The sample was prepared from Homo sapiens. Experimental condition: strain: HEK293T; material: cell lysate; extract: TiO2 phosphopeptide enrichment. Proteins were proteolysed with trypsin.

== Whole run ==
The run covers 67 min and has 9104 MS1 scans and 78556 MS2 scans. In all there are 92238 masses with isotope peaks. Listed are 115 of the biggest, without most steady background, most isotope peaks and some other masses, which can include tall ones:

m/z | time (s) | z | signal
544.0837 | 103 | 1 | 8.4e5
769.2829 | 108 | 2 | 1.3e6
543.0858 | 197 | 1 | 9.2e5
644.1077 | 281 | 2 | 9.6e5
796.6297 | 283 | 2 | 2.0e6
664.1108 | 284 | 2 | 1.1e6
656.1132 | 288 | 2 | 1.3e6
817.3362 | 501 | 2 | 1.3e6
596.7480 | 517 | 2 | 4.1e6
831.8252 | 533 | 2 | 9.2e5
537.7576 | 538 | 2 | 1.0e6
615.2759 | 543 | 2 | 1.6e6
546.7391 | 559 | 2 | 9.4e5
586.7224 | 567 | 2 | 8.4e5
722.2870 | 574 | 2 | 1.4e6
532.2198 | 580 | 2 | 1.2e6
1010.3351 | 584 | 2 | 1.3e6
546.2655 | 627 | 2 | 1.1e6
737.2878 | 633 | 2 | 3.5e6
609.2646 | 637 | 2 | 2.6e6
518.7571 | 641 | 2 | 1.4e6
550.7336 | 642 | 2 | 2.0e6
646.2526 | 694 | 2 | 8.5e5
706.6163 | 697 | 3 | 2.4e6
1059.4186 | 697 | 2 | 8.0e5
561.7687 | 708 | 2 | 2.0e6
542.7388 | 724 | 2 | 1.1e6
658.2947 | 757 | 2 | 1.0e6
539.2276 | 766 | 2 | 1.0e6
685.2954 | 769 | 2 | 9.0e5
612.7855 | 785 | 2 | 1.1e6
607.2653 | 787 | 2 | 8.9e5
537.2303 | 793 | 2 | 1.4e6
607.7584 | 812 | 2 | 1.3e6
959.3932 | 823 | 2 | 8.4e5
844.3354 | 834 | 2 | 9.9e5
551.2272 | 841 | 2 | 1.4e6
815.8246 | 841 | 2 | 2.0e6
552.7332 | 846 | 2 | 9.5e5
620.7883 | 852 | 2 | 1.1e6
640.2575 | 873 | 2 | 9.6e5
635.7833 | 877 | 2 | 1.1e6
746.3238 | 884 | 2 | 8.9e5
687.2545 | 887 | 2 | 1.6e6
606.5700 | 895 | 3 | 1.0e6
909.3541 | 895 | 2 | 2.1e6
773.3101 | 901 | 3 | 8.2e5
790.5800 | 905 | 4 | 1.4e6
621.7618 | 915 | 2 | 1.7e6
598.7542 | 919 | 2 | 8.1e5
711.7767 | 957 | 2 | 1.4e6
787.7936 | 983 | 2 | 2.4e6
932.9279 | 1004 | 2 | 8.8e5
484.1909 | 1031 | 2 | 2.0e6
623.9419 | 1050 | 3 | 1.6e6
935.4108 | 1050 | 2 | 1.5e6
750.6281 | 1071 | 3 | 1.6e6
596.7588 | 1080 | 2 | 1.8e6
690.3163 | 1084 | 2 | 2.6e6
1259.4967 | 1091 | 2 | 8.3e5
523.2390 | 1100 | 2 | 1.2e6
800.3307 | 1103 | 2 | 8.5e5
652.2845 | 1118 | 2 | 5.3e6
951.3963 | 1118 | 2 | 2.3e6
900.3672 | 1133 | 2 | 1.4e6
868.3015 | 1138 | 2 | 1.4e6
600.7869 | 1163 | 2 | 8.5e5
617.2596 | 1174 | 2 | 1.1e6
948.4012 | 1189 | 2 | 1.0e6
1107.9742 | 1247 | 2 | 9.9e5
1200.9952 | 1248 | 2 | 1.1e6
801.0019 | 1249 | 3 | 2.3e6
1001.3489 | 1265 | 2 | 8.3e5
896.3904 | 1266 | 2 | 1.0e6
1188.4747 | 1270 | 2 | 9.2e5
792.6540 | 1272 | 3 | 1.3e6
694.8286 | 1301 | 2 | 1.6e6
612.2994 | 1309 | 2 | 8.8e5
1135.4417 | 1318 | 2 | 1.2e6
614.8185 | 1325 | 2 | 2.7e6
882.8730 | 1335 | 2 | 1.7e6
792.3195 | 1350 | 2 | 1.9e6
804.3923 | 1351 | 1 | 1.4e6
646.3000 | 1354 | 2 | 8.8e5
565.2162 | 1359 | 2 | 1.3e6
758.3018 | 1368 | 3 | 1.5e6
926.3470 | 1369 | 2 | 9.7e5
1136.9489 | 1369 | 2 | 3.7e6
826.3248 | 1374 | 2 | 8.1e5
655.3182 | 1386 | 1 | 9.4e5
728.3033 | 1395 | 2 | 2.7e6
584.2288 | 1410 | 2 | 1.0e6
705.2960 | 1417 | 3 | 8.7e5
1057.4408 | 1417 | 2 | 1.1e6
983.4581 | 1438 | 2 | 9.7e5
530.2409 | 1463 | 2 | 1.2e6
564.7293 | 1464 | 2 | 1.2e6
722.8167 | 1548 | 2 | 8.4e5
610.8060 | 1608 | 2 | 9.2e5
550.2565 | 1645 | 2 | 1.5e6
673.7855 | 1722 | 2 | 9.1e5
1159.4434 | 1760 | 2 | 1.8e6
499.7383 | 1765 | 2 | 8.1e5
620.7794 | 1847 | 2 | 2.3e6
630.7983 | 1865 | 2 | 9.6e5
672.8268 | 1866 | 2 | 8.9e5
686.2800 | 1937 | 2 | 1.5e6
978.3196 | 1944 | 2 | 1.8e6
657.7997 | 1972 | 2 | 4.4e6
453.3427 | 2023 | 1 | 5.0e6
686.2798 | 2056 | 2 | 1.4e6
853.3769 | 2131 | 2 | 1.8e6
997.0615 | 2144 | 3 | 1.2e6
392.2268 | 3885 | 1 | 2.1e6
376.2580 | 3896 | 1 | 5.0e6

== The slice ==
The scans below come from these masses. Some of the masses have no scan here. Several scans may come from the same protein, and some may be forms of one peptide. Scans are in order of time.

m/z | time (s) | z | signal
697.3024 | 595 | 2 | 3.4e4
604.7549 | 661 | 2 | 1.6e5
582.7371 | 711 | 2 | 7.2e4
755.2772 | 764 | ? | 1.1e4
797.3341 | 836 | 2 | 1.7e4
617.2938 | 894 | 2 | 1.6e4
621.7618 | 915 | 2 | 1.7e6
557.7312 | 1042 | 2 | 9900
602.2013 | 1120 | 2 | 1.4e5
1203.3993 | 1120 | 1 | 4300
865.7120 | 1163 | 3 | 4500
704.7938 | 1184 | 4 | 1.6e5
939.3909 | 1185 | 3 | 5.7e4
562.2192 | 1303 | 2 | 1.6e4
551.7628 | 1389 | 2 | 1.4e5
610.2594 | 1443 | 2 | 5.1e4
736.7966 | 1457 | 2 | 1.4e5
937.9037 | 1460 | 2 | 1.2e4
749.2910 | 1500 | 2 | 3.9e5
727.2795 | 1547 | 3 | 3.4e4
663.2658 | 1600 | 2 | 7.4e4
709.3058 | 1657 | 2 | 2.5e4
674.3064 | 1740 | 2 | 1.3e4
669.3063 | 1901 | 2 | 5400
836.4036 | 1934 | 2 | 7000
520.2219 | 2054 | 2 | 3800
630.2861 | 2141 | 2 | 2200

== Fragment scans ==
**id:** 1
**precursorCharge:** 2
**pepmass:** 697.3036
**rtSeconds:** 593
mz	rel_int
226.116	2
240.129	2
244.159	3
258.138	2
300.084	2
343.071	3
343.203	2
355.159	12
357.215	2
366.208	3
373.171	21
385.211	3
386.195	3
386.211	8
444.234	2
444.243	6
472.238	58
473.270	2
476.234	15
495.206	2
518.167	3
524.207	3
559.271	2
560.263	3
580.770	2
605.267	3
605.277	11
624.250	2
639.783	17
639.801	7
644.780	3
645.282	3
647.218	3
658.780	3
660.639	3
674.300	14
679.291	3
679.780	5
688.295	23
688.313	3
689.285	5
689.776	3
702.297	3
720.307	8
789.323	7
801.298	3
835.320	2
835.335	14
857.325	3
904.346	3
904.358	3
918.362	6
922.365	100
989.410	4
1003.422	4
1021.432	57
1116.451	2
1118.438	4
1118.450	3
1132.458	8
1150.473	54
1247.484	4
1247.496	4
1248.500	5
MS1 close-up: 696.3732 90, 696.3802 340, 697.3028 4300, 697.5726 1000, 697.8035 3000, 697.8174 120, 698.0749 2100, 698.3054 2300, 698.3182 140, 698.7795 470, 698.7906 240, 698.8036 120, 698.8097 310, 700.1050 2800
Rank 1: DKEVSDDEAEEK
Confidence: 99%
From: Heat shock protein HSP 90-alpha (HSP90AA1, P07900)
What each peak is: 226.116 b2-H2O; 355.159 b3-H2O; 357.215 int(KEV); 373.171 b3; 444.243 a4; 472.238 b4; 476.234 y4; 495.206 b9^2+; 559.271 b5; 605.277 y5; 624.250 b11^2+; 639.783 y11^2+; 674.300 b6; 688.295 precursor-H2O^2+; 702.297 y6-H2O; 720.307 y6; 789.323 b7; 835.335 y7; 904.358 y8-H2O; 918.362 b8; 922.365 y8; 989.410 b9; 1003.422 y9-H2O; 1021.432 y9; 1118.450 b10; 1132.458 y10-H2O; 1150.473 y10; 1247.496 b11; 1248.500 b11 iso1

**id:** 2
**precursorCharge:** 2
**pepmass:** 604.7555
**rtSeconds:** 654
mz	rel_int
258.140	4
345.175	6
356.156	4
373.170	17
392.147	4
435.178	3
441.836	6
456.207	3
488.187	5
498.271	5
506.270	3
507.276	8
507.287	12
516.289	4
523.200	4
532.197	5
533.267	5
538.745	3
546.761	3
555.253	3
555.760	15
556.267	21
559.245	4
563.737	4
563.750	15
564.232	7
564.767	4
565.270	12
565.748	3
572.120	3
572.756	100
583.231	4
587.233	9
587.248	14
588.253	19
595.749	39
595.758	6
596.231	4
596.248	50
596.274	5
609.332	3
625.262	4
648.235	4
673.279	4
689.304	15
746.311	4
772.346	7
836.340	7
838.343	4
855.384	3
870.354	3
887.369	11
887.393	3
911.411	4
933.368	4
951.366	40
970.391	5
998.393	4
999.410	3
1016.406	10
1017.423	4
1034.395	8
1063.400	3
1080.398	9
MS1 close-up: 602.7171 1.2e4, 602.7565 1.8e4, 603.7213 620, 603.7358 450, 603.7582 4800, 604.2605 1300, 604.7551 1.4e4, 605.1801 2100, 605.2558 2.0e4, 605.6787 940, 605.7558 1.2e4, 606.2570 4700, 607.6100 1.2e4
Rank 1: KEDM(+15.99)TY(+79.97)AVR
Confidence: 99%
From: Serine/arginine-rich splicing factor 1 (SRSF1, Q07955)
What each peak is: 258.140 b2; 345.175 a3; 373.170 b3; 456.207 b4-CH4SO; 532.197 y8-NH3^2+; 555.760 precursor-H3PO4^2+; 572.756 precursor-CH4SO^2+; 588.253 y4; 595.749 precursor-H2O^2+; 596.248 precursor-NH3^2+; 689.304 y5; 836.340 y6; 887.369 y7-CH4SO; 933.368 y7-H2O; 951.366 y7; 970.391 b8-CH4SO; 1016.406 y8-CH4SO; 1034.395 b8; 1063.400 y8-NH3; 1080.398 y8

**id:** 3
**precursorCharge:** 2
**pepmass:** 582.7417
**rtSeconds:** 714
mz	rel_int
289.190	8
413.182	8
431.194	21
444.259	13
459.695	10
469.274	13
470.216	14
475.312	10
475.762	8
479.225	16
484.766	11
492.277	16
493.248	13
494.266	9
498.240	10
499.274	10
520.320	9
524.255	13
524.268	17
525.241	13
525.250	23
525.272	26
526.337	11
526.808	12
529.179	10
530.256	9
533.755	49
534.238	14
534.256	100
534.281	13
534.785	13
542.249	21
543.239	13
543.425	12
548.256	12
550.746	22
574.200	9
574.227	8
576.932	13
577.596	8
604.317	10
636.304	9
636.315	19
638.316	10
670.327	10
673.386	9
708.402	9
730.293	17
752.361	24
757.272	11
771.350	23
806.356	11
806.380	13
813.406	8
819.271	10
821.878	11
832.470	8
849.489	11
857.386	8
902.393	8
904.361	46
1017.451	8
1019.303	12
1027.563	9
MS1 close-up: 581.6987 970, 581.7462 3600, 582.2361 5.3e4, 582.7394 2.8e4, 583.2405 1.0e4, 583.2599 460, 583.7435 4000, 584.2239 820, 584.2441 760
Rank 1: M(+15.99)IST(+79.97)PS(+79.97)PKK
Confidence: 70%
Other contenders: M(+15.99)IS(+79.97)TPS(+79.97)PKK, 20%
From: Nuclear cap-binding protein subunit 3 (NCBP3, Q53F19)
What each peak is (top candidate): 431.194 b4-H3PO4; 529.179 b4; 533.755 precursor-H3PO4^2+; 550.746 precursor-CH4SO^2+; 574.227 precursor-NH3^2+; 636.315 y5; 806.380 y7-H3PO4; 904.361 y7; 1017.451 y8

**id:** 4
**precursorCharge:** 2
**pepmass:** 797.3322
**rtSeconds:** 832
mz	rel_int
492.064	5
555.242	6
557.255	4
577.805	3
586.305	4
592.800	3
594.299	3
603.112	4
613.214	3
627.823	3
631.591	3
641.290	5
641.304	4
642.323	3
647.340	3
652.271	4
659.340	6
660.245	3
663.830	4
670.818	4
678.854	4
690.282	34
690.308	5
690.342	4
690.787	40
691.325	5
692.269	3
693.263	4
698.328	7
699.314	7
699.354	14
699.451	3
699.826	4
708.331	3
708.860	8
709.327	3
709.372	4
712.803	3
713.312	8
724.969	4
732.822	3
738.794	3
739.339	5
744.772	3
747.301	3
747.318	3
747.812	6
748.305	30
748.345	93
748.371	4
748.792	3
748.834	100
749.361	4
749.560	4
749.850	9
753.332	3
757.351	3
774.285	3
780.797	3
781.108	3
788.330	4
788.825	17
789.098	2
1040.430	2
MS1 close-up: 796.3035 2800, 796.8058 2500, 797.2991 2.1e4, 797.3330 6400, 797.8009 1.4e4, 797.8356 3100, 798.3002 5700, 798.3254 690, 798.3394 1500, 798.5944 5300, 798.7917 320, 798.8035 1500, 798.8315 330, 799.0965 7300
Rank 1: VDGPRS(+79.97)PSY(+79.97)GRSR
Confidence: 30%
Other contenders: VDGPRS(+79.97)PSYGRS(+79.97)R, 25%; VDGPRS(+79.97)PS(+79.97)YGRSR, 15%; VDGPRSPSY(+79.97)GRS(+79.97)R, 5%; something unlisted, 25%
From: Serine/arginine-rich splicing factor 1 (SRSF1, Q07955), if the peptide is right
What each peak is (top candidate): 594.299 b6-H3PO4; 641.290 y11-H3PO4^2+; 690.282 y11^2+; 690.787 y11^2+ iso1; 692.269 b6; 738.794 y12-H2O^2+; 747.812 y12^2+; 748.345 precursor-H3PO4^2+; 788.330 precursor-H2O^2+; 788.825 precursor-NH3^2+

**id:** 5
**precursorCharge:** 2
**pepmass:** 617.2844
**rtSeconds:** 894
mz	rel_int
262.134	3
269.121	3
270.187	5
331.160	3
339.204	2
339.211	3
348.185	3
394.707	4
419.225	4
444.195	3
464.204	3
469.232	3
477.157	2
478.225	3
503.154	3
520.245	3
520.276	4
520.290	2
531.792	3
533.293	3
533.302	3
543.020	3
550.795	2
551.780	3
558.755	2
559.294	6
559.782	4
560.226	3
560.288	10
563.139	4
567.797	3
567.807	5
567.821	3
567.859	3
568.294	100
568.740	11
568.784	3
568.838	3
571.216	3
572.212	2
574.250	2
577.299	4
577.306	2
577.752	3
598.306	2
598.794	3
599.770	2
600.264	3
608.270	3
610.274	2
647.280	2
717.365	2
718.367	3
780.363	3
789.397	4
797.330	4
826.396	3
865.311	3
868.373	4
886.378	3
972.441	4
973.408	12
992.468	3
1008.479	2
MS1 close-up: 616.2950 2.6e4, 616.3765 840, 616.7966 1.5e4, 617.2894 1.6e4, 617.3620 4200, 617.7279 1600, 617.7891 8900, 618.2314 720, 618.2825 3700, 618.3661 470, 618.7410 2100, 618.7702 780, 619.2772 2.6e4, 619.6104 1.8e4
Rank 1: RLSY(+79.97)NTASNK
Confidence: 55%
Other contenders: RLS(+79.97)YNTASNK, 40%
From: Large ribosomal subunit protein eL34 (RPL34, P49207)
What each peak is (top candidate): 331.160 y3-NH3; 339.211 b3-H2O; 348.185 y3; 419.225 y4; 520.276 y5; 568.294 precursor-H3PO4^2+; 600.264 b4; 608.270 precursor-H2O^2+; 797.330 b6-H2O; 868.373 b7-H2O; 886.378 b7; 973.408 b8

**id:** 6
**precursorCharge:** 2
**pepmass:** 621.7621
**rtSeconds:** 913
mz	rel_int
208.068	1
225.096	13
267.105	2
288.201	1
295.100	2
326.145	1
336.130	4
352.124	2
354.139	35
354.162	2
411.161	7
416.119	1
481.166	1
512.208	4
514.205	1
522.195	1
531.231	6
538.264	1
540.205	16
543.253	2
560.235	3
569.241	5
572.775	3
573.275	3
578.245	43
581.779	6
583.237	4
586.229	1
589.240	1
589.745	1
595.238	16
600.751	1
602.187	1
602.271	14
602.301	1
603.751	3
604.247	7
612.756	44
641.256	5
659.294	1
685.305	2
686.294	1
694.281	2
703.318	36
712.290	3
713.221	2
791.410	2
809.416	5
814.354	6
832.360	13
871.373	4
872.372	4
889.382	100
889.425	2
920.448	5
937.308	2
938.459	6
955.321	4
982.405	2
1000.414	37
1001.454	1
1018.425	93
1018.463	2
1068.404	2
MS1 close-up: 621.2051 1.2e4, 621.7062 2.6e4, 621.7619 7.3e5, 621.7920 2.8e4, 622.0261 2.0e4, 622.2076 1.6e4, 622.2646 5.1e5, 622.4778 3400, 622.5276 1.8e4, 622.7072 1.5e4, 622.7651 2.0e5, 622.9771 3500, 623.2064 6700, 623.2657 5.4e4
Rank 1: SHEGETAY(+79.97)IR
Confidence: 99%
From: Serine/arginine-rich splicing factor 1 (SRSF1, Q07955)
What each peak is: 225.096 b2; 288.201 y2; 326.145 a3; 336.130 b3-H2O; 354.139 b3; 411.161 b4; 416.119 int(TAY(+79.97)); 512.208 a5; 514.205 y3-NH3; 522.195 b5-H2O; 531.231 y3; 540.205 b5; 569.241 y9-H2O^2+; 572.775 precursor-H3PO4^2+; 573.275 precursor-H3PO4^2+ iso1; 578.245 y9^2+; 602.271 y4; 612.756 precursor-H2O^2+; 641.256 b6; 685.305 y5-H2O; 686.294 y5-NH3; 694.281 b7-H2O; 703.318 y5; 712.290 b7; 814.354 y6-H2O; 832.360 y6; 871.373 y7-H2O; 889.382 y7; 937.308 b8-H2O; 955.321 b8; 1000.414 y8-H2O; 1018.425 y8; 1068.404 b9

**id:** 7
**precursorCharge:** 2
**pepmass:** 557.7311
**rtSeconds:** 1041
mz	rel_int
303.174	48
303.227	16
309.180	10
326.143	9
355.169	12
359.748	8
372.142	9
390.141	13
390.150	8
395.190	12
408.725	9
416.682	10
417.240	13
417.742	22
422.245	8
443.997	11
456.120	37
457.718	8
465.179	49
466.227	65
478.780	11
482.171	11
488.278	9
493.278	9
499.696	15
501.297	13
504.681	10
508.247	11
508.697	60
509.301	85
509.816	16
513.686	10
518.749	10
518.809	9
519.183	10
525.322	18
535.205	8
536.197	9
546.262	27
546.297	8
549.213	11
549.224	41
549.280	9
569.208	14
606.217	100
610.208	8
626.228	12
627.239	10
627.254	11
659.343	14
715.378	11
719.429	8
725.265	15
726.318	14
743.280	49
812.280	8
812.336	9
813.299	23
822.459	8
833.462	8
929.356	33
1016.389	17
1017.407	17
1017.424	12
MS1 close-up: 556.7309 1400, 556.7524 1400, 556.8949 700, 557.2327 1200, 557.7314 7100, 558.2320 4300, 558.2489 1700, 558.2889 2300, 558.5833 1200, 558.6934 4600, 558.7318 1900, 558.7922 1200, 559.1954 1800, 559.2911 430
Rank 1: PDY(+79.97)LGADQR
Confidence: 99%
From: 26S proteasome regulatory subunit 7 (PSMC2, P35998)
What each peak is: 303.174 y2; 456.120 b3; 546.262 y5; 549.224 precursor-NH3^2+; 569.208 b4; 626.228 b5; 659.343 y6; 812.280 b7; 1017.407 y8

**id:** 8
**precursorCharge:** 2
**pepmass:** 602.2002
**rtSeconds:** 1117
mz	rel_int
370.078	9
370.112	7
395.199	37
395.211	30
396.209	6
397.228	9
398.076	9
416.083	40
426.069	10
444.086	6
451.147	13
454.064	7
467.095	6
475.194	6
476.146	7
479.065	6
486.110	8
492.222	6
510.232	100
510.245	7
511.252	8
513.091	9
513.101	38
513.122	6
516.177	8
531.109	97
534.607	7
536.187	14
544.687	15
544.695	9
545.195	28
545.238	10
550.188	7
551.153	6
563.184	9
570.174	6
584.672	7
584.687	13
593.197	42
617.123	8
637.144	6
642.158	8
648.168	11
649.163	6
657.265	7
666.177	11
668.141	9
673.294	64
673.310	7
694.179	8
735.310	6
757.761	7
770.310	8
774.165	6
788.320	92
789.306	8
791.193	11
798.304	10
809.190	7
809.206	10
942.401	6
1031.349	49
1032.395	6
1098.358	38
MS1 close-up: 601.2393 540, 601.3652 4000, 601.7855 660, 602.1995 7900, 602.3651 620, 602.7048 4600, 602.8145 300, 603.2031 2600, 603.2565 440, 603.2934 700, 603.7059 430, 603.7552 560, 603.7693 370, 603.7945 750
Rank 1: DGY(+79.97)DYDGYR
Confidence: 99%
From: Serine/arginine-rich splicing factor 1 (SRSF1, Q07955)
What each peak is: 395.199 y3; 398.076 b3-H2O; 416.083 b3; 451.147 int(DYDG); 492.222 y4-H2O; 510.232 y4; 513.101 b4-H2O; 516.177 y7^2+; 531.109 b4; 536.187 y8-NH3^2+; 544.687 y8^2+; 593.197 precursor-H2O^2+; 666.177 a5; 673.294 y5; 694.179 b5; 770.310 y6-H2O; 788.320 y6; 791.193 b6-H2O; 809.206 b6; 1031.349 y7

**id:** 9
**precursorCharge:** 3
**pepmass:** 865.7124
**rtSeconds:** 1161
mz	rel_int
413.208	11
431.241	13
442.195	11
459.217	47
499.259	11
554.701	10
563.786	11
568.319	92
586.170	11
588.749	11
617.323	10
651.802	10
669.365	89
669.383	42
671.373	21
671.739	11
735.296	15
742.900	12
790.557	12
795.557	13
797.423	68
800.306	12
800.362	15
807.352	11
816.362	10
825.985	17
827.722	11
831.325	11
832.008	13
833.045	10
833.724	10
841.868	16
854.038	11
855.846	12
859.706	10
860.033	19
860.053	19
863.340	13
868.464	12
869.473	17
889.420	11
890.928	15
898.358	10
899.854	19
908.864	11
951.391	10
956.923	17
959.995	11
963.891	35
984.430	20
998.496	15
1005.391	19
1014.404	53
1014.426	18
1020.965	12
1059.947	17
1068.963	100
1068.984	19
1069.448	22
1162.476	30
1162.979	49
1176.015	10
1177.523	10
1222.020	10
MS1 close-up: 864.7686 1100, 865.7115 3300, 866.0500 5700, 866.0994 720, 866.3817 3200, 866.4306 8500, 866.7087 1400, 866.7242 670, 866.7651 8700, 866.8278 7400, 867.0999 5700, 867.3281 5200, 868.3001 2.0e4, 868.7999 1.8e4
Rank 1: SASNVPSGKS(+79.97)TDEEEEAQTPQAPR
Confidence: 40%
Other contenders: SASNVPS(+79.97)GKSTDEEEEAQTPQAPR, 35%; SASNVPSGKST(+79.97)DEEEEAQTPQAPR, 15%
From: REST corepressor 3 (RCOR3, Q9P2K3)
What each peak is (top candidate): 442.195 b5-NH3; 459.217 b5; 499.259 y9^2+; 563.786 y10^2+; 568.319 y5; 669.365 y6; 735.296 b14^2+; 797.423 y7; 833.045 precursor-H3PO4^3+; 859.706 precursor-H2O^3+; 860.033 precursor-NH3^3+; 868.464 y8; 899.854 b17^2+; 963.891 b18^2+; 998.496 b11-H3PO4; 1005.391 b19-H2O^2+; 1014.404 b19^2+; 1059.947 y19-H2O^2+; 1068.963 y19^2+; 1162.476 b22^2+; 1162.979 b22^2+ iso1

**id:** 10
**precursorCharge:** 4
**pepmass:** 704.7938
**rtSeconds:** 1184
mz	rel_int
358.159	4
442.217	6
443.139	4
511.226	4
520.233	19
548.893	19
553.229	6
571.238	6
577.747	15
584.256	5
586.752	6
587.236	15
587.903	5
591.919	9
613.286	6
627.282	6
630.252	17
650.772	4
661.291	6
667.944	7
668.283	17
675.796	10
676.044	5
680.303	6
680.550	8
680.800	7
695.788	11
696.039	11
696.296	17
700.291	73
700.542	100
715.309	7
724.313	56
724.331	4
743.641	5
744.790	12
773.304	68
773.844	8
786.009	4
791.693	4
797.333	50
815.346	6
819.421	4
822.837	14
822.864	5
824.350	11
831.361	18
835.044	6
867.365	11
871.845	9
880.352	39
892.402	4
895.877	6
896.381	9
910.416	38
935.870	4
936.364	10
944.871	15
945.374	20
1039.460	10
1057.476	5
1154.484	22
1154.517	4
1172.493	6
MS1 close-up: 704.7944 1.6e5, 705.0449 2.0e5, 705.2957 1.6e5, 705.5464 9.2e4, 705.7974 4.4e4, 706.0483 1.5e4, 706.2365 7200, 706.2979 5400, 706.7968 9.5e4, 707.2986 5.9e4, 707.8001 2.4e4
Rank 1: ESEDKPEIEDVGS(+79.97)DEEEEKKDGDK
Confidence: 99%
From: Heat shock protein HSP 90-alpha (HSP90AA1, P07900)
What each peak is: 358.159 int(IED); 443.139 b4-H2O; 520.233 b9-H2O^2+; 548.893 y14^3+; 571.238 b5-H2O; 577.747 b10-H2O^2+; 584.256 int(PEIED); 586.752 b10^2+; 587.236 y15^3+; 627.282 b11-H2O^2+; 630.252 y16^3+; 650.772 y22^4+; 661.291 y11^2+; 667.944 y17^3+; 668.283 b6-H2O; 680.303 precursor-H3PO4^4+; 680.550 precursor-H3PO4^4+ iso1; 680.800 precursor-H3PO4^4+ iso2; 700.291 precursor-H2O^4+; 700.542 precursor-NH3^4+; 724.313 y13-H3PO4^2+; 744.790 y12^2+; 773.304 y13^2+; 773.844 y14-H3PO4^2+; 786.009 y20^3+; 797.333 b7-H2O; 815.346 b7; 819.421 y7; 822.837 y14^2+; 824.350 y21^3+; 831.361 y15-H3PO4^2+; 867.365 y22^3+; 871.845 y15-NH3^2+; 880.352 y15^2+; 895.877 y16-H3PO4^2+; 896.381 y23^3+; 910.416 b8-H2O; 935.870 y16-H2O^2+; 936.364 y16-NH3^2+; 944.871 y16^2+; 945.374 y16^2+ iso1; 1039.460 b9-H2O; 1057.476 b9; 1154.484 b10-H2O; 1172.493 b10

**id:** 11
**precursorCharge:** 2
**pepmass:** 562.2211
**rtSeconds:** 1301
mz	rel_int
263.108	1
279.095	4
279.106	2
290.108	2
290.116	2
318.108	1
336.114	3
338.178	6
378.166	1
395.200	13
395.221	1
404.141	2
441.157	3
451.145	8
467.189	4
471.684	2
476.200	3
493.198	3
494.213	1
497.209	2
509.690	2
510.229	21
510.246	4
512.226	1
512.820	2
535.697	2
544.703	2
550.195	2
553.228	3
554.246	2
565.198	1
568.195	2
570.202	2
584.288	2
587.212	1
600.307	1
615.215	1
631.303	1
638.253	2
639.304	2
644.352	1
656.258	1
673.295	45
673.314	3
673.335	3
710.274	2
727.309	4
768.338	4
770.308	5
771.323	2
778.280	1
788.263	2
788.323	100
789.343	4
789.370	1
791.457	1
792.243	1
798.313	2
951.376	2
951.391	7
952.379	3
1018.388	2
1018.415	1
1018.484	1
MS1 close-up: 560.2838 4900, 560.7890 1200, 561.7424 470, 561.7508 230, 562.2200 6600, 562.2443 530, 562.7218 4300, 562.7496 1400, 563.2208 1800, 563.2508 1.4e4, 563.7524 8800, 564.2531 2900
Against scan 8, the neutral mass is about 79.96 Da lighter. Recurring here: scan 8's y3, y4, y5 and y6. Moved by the same mass, divided by the ion's charge: scan 8's b4 to 451.145, y7 to 951.391, y7^2+ to 476.200.
Rank 1: DGYDYDGYR
Confidence: 99%
From: Serine/arginine-rich splicing factor 1 (SRSF1, Q07955)
What each peak is: 279.095 int(YD); 318.108 b3-H2O; 336.114 b3; 338.178 y2; 395.200 y3; 451.145 b4; 467.189 y7-H2O^2+; 476.200 y7^2+; 493.198 y4-NH3; 510.229 y4; 656.258 y5-NH3; 673.295 y5; 770.308 y6-H2O; 788.323 y6; 951.391 y7

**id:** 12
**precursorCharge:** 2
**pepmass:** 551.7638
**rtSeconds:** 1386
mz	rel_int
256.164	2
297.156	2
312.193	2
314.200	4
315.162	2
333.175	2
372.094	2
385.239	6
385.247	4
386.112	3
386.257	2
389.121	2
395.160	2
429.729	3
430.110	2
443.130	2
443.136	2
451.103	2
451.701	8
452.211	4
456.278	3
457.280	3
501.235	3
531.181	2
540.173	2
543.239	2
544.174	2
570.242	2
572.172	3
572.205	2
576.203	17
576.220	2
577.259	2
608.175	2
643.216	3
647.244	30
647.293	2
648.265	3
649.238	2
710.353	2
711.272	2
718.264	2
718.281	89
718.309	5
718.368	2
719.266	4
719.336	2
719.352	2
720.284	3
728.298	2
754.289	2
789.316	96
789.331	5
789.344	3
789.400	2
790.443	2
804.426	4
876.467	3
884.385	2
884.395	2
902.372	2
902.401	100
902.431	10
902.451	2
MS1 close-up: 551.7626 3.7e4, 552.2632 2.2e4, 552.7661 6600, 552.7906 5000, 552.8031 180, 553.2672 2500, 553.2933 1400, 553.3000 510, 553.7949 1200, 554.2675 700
Rank 1: TVLAAAY(+79.97)GEK
Confidence: 99%
From: HEAT repeat-containing protein 1 (HEATR1, Q9H583)
What each peak is: 256.164 int(LAA); 315.162 y3-H2O; 333.175 y3; 372.094 int(AY(+79.97)G); 385.247 b4; 386.112 int(AAY(+79.97)); 395.160 y7^2+; 443.130 int(AAY(+79.97)G); 451.701 y8^2+; 456.278 b5; 501.235 y9^2+; 543.239 precursor-NH3^2+; 576.203 y4; 647.244 y5; 718.281 y6; 789.316 y7; 884.395 y8-H2O; 902.401 y8

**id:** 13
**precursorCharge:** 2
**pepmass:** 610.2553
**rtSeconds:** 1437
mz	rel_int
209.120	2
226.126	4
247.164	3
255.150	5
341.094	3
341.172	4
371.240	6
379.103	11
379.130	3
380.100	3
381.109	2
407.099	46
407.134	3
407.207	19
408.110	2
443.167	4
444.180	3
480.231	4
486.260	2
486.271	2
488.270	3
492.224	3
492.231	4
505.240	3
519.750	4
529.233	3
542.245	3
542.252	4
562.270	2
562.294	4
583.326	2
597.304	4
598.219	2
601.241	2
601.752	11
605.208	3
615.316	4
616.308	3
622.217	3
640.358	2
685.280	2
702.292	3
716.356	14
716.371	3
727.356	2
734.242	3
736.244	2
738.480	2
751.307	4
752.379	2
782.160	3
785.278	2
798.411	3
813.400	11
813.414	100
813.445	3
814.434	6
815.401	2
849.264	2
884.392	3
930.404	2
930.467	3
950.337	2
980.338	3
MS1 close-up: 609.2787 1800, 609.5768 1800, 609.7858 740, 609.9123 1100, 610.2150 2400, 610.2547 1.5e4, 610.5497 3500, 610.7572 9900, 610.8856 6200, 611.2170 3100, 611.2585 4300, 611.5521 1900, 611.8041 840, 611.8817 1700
Rank 1: YY(+79.97)PTEDVPR
Confidence: 50%
Other contenders: Y(+79.97)YPTEDVPR, 45%
From: Large ribosomal subunit protein eL6 (RPL6, Q02878)
What each peak is (top candidate): 371.240 y3; 379.103 a2; 407.099 b2; 407.207 y7^2+; 486.271 y4; 542.245 int(PTEDV); 597.304 y5-H2O; 601.241 precursor-H2O^2+; 601.752 precursor-NH3^2+; 605.208 b4; 615.316 y5; 716.356 y6; 734.242 b5; 813.414 y7; 849.264 b6

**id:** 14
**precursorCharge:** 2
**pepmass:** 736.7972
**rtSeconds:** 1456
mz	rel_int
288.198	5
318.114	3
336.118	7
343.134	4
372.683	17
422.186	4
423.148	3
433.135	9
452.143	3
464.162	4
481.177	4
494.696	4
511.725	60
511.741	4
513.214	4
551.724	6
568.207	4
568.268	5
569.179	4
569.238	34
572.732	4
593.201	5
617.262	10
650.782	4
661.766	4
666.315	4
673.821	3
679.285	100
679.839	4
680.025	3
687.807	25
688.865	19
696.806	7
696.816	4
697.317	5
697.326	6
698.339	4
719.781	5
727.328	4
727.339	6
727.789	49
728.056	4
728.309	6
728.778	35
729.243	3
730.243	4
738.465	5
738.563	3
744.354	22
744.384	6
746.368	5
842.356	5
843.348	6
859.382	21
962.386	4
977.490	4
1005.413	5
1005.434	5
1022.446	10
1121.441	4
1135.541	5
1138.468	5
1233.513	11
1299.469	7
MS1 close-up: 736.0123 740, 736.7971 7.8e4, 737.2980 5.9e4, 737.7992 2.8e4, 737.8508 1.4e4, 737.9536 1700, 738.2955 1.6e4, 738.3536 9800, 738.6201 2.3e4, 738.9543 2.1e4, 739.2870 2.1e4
Relative to scan 11, this peptide measures about 349.15 Da heavier. Shared peaks include that scan's b3. Shifted by that mass, divided by the ion's charge: that scan's y3 to 744.354 (y5 here), y4 to 859.382 (y6 here), y5 to 1022.446 (y7 here), y7^2+ to 650.782 (y9^2+ here).
Rank 1: DGYDYDGY(+79.97)RLR
Confidence: 99%
From: Serine/arginine-rich splicing factor 1 (SRSF1, Q07955)
What each peak is: 288.198 y2; 318.114 b3-H2O; 336.118 b3; 372.683 y5^2+; 433.135 b4-H2O; 511.725 y7^2+; 569.238 y8^2+; 593.201 b9^2+; 650.782 y9^2+; 679.285 y10^2+; 687.807 precursor-H3PO4^2+; 727.328 y5-NH3; 727.789 precursor-H2O^2+; 729.243 b6; 744.354 y5; 842.356 y6-NH3; 859.382 y6; 1005.413 y7-NH3; 1022.446 y7

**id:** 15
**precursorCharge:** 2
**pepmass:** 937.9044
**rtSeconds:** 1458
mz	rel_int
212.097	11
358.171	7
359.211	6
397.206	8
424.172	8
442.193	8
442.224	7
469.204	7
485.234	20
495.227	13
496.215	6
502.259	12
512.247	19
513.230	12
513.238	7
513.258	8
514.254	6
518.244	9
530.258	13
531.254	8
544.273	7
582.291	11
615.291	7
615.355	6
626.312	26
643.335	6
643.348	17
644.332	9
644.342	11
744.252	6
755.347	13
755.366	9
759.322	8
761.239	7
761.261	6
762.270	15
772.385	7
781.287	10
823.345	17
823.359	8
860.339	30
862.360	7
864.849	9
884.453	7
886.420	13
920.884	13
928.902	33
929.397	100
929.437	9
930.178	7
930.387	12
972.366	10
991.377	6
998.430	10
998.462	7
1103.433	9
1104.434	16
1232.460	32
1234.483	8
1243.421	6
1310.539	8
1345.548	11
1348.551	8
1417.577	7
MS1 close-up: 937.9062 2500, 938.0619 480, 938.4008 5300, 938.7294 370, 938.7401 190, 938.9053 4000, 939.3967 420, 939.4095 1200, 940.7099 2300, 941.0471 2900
Rank 1: QTQTALENEVY(+79.97)C(+57.02)NPK
Confidence: 99%
From: Centriole and centriolar satellite protein OFD1 (OFD1, O75665)
What each peak is: 358.171 b3; 442.193 b4-NH3; 502.259 a5; 512.247 b5-H2O; 513.230 b5-NH3; 518.244 y4; 530.258 b5; 626.312 b6-NH3; 643.335 b6; 744.252 y5-NH3; 755.366 b7-NH3; 759.322 y12^2+; 761.261 y5; 772.385 b7; 823.345 y13^2+; 860.339 y6; 886.420 b8; 928.902 precursor-H2O^2+; 929.397 precursor-NH3^2+; 972.366 y7-NH3; 998.430 b9-NH3; 1103.433 y8; 1232.460 y9; 1345.548 y10

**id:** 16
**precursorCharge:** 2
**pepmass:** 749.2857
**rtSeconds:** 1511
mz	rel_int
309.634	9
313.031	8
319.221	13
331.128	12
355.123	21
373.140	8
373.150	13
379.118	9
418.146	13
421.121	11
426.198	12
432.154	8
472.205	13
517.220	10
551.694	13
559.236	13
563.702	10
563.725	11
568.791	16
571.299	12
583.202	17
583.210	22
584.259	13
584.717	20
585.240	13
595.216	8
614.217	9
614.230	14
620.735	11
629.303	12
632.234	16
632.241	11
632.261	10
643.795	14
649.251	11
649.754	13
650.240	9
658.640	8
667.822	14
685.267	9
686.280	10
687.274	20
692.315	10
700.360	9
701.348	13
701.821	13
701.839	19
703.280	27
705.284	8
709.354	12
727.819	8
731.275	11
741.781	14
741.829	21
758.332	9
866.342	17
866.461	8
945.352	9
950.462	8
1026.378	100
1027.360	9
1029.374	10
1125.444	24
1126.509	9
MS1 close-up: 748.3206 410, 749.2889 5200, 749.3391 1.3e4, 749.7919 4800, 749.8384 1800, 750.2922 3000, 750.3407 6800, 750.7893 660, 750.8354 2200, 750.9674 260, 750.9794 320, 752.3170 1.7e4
Rank 1: EAGDVC(+57.02)YADVY(+79.97)R
Confidence: 99%
From: Serine/arginine-rich splicing factor 1 (SRSF1, Q07955)
What each peak is: 355.123 b4-H2O; 373.140 b4; 418.146 y2; 432.154 int(GDVC(+57.02)); 472.205 b5; 517.220 y3; 614.230 b6-H2O; 620.735 y9^2+; 632.234 b6; 632.241 y4; 649.251 y10^2+; 649.754 y10^2+ iso1; 685.267 y5-H2O; 703.280 y5; 866.342 b8; 1026.378 y7; 1125.444 y8

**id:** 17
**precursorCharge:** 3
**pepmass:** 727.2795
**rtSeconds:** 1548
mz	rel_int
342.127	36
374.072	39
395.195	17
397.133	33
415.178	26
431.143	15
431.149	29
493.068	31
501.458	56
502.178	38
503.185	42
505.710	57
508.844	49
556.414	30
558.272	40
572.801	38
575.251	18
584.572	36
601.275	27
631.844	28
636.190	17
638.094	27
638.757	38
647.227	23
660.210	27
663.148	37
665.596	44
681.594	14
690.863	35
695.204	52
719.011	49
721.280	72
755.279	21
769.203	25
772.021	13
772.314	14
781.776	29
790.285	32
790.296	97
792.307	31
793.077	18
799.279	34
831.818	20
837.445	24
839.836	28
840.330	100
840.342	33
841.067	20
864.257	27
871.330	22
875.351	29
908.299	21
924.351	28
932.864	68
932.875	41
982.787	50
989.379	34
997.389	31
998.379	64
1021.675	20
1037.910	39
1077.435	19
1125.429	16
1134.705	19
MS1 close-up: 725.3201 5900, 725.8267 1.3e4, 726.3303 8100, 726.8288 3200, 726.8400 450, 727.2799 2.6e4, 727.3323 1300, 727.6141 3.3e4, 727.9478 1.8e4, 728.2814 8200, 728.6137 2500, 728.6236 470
Rank 1: DAEDAVYGRDGY(+79.97)DYDGYR
Confidence: 35%
Other contenders: DAEDAVYGRDGYDY(+79.97)DGYR, 35%; DAEDAVYGRDGYDYDGY(+79.97)R, 15%; DAEDAVY(+79.97)GRDGYDYDGYR, 5%
From: Serine/arginine-rich splicing factor 1 (SRSF1, Q07955)
What each peak is (top candidate): 431.143 b4; 502.178 b5; 575.251 b11^2+; 721.280 precursor-H2O^3+; 781.776 y12-NH3^2+; 790.296 y12^2+; 839.836 y13^2+; 840.342 y13^2+ iso1; 875.351 y14^2+; 924.351 y15-NH3^2+; 932.864 y15^2+; 997.389 y16^2+

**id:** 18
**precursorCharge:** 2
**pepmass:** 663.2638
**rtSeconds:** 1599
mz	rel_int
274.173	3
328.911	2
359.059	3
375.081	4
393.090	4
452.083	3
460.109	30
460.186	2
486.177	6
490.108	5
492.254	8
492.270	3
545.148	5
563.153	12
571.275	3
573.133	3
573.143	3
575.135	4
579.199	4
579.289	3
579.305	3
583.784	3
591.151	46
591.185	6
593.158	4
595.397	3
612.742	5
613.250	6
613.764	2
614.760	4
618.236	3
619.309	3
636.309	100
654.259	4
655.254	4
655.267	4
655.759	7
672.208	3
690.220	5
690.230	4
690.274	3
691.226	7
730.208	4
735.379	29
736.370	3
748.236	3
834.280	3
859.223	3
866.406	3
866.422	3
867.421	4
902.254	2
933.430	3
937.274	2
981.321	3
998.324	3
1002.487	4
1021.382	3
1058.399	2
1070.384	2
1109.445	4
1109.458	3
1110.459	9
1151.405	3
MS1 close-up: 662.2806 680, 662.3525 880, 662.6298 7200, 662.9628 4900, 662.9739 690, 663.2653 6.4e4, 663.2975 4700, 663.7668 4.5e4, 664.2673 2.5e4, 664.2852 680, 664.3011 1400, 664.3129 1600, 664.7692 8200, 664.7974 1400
Rank 1: TDY(+79.97)MVGSYGPR
Confidence: 99%
From: Rho GDP-dissociation inhibitor 1 (ARHGDIA, P52565)
What each peak is: 460.109 b3; 492.254 y4; 563.153 a4; 573.143 b4-H2O; 579.289 y5; 591.151 b4; 612.742 y10^2+; 636.309 y6; 654.259 precursor-H2O^2+; 672.208 b5-H2O; 690.220 b5; 735.379 y7; 834.280 b7; 866.422 y8; 1109.445 y9; 1151.405 b10

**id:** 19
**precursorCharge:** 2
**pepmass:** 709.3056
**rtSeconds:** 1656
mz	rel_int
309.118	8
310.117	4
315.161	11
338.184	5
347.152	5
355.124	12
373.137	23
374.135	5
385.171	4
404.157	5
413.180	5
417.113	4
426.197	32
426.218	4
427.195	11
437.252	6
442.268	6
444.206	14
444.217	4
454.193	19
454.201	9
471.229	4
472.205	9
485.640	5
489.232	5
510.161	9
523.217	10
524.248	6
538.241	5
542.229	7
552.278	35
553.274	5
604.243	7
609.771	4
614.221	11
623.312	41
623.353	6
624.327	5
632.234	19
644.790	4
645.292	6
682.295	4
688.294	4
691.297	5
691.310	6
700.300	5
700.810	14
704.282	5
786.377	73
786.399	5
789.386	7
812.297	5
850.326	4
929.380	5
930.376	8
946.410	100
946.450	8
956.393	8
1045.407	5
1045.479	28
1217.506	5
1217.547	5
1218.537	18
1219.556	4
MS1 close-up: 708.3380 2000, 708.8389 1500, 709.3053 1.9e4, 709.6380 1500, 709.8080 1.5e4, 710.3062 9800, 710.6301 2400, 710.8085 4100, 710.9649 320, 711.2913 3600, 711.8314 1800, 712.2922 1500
Relative to scan 16, the neutral mass is about 79.96 Da lighter. Recurring here: scan 16's b4, b5 and b6. Moved by the same mass: scan 16's y2 to 338.184, y3 to 437.252, y4 to 552.278, y5 to 623.312, y7 to 946.410.
Rank 1: EAGDVC(+57.02)YADVYR
Confidence: 99%
From: Serine/arginine-rich splicing factor 1 (SRSF1, Q07955)
What each peak is: 338.184 y2; 355.124 b4-H2O; 373.137 b4; 437.252 y3; 454.193 b5-H2O; 472.205 b5; 552.278 y4; 604.243 a6; 614.221 b6-H2O; 623.312 y5; 632.234 b6; 644.790 y11^2+; 645.292 y11^2+ iso1; 700.300 precursor-H2O^2+; 786.377 y6; 929.380 y7-NH3; 946.410 y7; 1045.479 y8

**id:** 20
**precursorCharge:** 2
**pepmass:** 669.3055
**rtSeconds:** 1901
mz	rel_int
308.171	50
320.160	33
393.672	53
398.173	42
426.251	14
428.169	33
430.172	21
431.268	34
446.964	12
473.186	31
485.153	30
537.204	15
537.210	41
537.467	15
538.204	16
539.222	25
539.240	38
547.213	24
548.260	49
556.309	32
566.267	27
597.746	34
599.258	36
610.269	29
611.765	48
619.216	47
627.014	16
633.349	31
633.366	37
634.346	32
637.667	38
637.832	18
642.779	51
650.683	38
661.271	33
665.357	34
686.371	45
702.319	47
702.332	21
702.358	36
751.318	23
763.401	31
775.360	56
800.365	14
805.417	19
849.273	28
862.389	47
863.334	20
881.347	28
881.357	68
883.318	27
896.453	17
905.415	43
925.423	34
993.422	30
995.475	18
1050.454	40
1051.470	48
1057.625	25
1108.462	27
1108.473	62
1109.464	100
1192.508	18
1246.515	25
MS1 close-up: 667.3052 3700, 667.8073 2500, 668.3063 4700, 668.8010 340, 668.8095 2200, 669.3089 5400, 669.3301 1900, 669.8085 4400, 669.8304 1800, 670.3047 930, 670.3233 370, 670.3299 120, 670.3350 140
Rank 1: TKDIEDVFY(+79.97)K
Confidence: 90%
From: Serine/arginine-rich splicing factor 1 (SRSF1, Q07955)
What each peak is: 537.210 y3; 610.269 y9-NH3^2+; 702.332 b6; 751.318 y5; 863.334 y6-NH3; 993.422 y7; 1108.462 y8

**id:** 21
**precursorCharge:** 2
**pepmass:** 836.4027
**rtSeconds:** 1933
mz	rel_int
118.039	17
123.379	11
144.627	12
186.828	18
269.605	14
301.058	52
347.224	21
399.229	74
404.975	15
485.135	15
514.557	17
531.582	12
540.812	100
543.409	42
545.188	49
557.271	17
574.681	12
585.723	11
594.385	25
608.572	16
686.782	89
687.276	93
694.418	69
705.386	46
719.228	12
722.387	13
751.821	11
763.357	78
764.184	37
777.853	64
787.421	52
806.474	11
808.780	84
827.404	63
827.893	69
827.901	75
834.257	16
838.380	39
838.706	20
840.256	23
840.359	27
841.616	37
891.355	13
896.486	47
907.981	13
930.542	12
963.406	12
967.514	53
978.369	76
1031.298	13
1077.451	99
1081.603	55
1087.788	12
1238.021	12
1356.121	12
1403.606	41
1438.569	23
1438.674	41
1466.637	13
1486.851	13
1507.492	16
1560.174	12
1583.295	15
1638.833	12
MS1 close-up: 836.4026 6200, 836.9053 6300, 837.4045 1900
Rank 1: RLEPVVSDAIY(+79.97)DSK
Confidence: 99%
From: Nuclear factor NF-kappa-B p105 subunit (NFKB1, P19838)
What each peak is: 399.229 b3; 540.812 b10^2+; 687.276 y5-H2O; 694.418 b6; 763.357 b13^2+; 787.421 precursor-H3PO4^2+; 827.404 precursor-H2O^2+; 827.893 precursor-NH3^2+; 827.901 precursor-H2O^2+ iso1; 891.355 y7; 896.486 b8; 967.514 b9; 978.369 y8; 1077.451 y9; 1438.674 b12

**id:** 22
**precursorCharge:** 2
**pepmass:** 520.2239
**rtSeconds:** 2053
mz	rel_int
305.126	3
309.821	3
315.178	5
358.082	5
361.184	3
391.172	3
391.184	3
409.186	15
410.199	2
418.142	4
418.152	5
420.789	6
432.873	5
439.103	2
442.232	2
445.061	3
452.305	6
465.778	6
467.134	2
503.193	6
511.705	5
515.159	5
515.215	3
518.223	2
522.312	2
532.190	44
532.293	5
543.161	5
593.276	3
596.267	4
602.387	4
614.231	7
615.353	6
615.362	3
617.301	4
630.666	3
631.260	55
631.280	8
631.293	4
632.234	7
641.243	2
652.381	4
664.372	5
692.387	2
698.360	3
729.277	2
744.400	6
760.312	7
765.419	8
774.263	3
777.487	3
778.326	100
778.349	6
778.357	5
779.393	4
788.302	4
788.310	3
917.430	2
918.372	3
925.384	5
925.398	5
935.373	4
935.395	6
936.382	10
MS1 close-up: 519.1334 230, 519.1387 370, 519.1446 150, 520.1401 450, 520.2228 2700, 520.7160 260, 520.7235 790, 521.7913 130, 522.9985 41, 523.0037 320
Rank 1: NFFVNY(+79.97)R
Confidence: 99%
From: REST corepressor 3 (RCOR3, Q9P2K3) (or a close relative)
What each peak is: 358.082 int(NY(+79.97)); 361.184 int(FVN); 391.172 b3-H2O; 409.186 b3; 418.152 y2; 511.705 precursor-NH3^2+; 515.159 y3-NH3; 532.190 y3; 614.231 y4-NH3; 631.260 y4; 778.326 y5; 925.398 y6

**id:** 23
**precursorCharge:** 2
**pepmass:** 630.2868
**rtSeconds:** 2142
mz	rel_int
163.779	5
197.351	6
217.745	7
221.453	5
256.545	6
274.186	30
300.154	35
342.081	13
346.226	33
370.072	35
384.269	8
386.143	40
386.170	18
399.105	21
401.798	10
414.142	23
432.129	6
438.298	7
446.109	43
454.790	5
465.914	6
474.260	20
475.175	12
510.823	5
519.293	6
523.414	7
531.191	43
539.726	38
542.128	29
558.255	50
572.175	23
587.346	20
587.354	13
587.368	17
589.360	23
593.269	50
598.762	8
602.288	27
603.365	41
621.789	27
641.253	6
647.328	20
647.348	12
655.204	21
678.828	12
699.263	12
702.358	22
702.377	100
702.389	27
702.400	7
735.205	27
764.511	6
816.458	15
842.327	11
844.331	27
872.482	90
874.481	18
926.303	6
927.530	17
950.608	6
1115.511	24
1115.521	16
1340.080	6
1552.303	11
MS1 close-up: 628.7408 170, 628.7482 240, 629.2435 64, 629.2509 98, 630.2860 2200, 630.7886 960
Rank 1: GSY(+79.97)GLDLEAVR
Confidence: 99%
From: Phosphatidylinositol 3,4,5-trisphosphate 5-phosphatase 2 (INPPL1, O15357)
What each peak is: 274.186 y2; 300.154 int(EAV); 414.142 int(Y(+79.97)GL); 558.255 y9^2+; 587.354 y5; 702.377 y6; 872.482 y8; 1115.511 y9

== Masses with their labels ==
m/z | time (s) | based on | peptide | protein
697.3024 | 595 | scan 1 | DKEVSDDEAEEK | HSP90AA1
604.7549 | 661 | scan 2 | KEDM(+15.99)TY(+79.97)AVR | SRSF1
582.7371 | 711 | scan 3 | M(+15.99)IST(+79.97)PS(+79.97)PKK (site uncertain) | NCBP3
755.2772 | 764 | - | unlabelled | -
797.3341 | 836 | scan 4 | VDGPRS(+79.97)PSY(+79.97)GRSR (only a guess) | SRSF1, if the peptide is right
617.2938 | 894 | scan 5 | RLSY(+79.97)NTASNK (site uncertain) | RPL34
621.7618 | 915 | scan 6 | SHEGETAY(+79.97)IR | SRSF1
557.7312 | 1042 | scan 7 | PDY(+79.97)LGADQR | PSMC2
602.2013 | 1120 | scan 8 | DGY(+79.97)DYDGYR | SRSF1
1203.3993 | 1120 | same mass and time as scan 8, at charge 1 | DGY(+79.97)DYDGYR | SRSF1
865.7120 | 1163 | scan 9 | SASNVPSGKS(+79.97)TDEEEEAQTPQAPR (site uncertain) | RCOR3
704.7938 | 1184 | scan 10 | ESEDKPEIEDVGS(+79.97)DEEEEKKDGDK | HSP90AA1
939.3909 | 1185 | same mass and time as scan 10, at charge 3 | ESEDKPEIEDVGS(+79.97)DEEEEKKDGDK | HSP90AA1
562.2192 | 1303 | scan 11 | DGYDYDGYR | SRSF1
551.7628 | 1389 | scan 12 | TVLAAAY(+79.97)GEK | HEATR1
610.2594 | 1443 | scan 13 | YY(+79.97)PTEDVPR (site uncertain) | RPL6
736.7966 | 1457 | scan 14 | DGYDYDGY(+79.97)RLR | SRSF1
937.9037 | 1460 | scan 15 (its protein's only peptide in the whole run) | QTQTALENEVY(+79.97)C(+57.02)NPK | OFD1 (rests on one peptide)
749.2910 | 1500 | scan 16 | EAGDVC(+57.02)YADVY(+79.97)R | SRSF1
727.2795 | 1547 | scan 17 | DAEDAVYGRDGY(+79.97)DYDGYR (site uncertain) | SRSF1
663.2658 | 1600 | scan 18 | TDY(+79.97)MVGSYGPR | ARHGDIA
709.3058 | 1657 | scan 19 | EAGDVC(+57.02)YADVYR | SRSF1
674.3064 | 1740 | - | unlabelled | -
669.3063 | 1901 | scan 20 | TKDIEDVFY(+79.97)K | SRSF1
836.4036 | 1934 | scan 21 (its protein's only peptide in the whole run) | RLEPVVSDAIY(+79.97)DSK | NFKB1 (rests on one peptide)
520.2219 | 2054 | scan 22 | NFFVNY(+79.97)R | RCOR3 (or a close relative)
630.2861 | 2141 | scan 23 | GSY(+79.97)GLDLEAVR | INPPL1

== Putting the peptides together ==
- Scans 1 and 10: 2 peptides of Heat shock protein HSP 90-alpha (HSP90AA1, P07900). These scans cover residues 227-238 and 251-274 of its 732 residues.
- Scans 2, 6, 8, 11, 14, 16, 17, 19 and 20: 7 peptides of Serine/arginine-rich splicing factor 1 (SRSF1, Q07955). These scans cover residues 29-38, 66-85, 143-154, 165-173 and 182-191 of its 248 residues. Scan 4 may belong here too.
- Scans 9 and 22: 2 peptides of REST corepressor 3 (RCOR3, Q9P2K3). These scans cover residues 326-332 and 366-389 of its 495 residues. 1 of the peptides could also come from a close relative.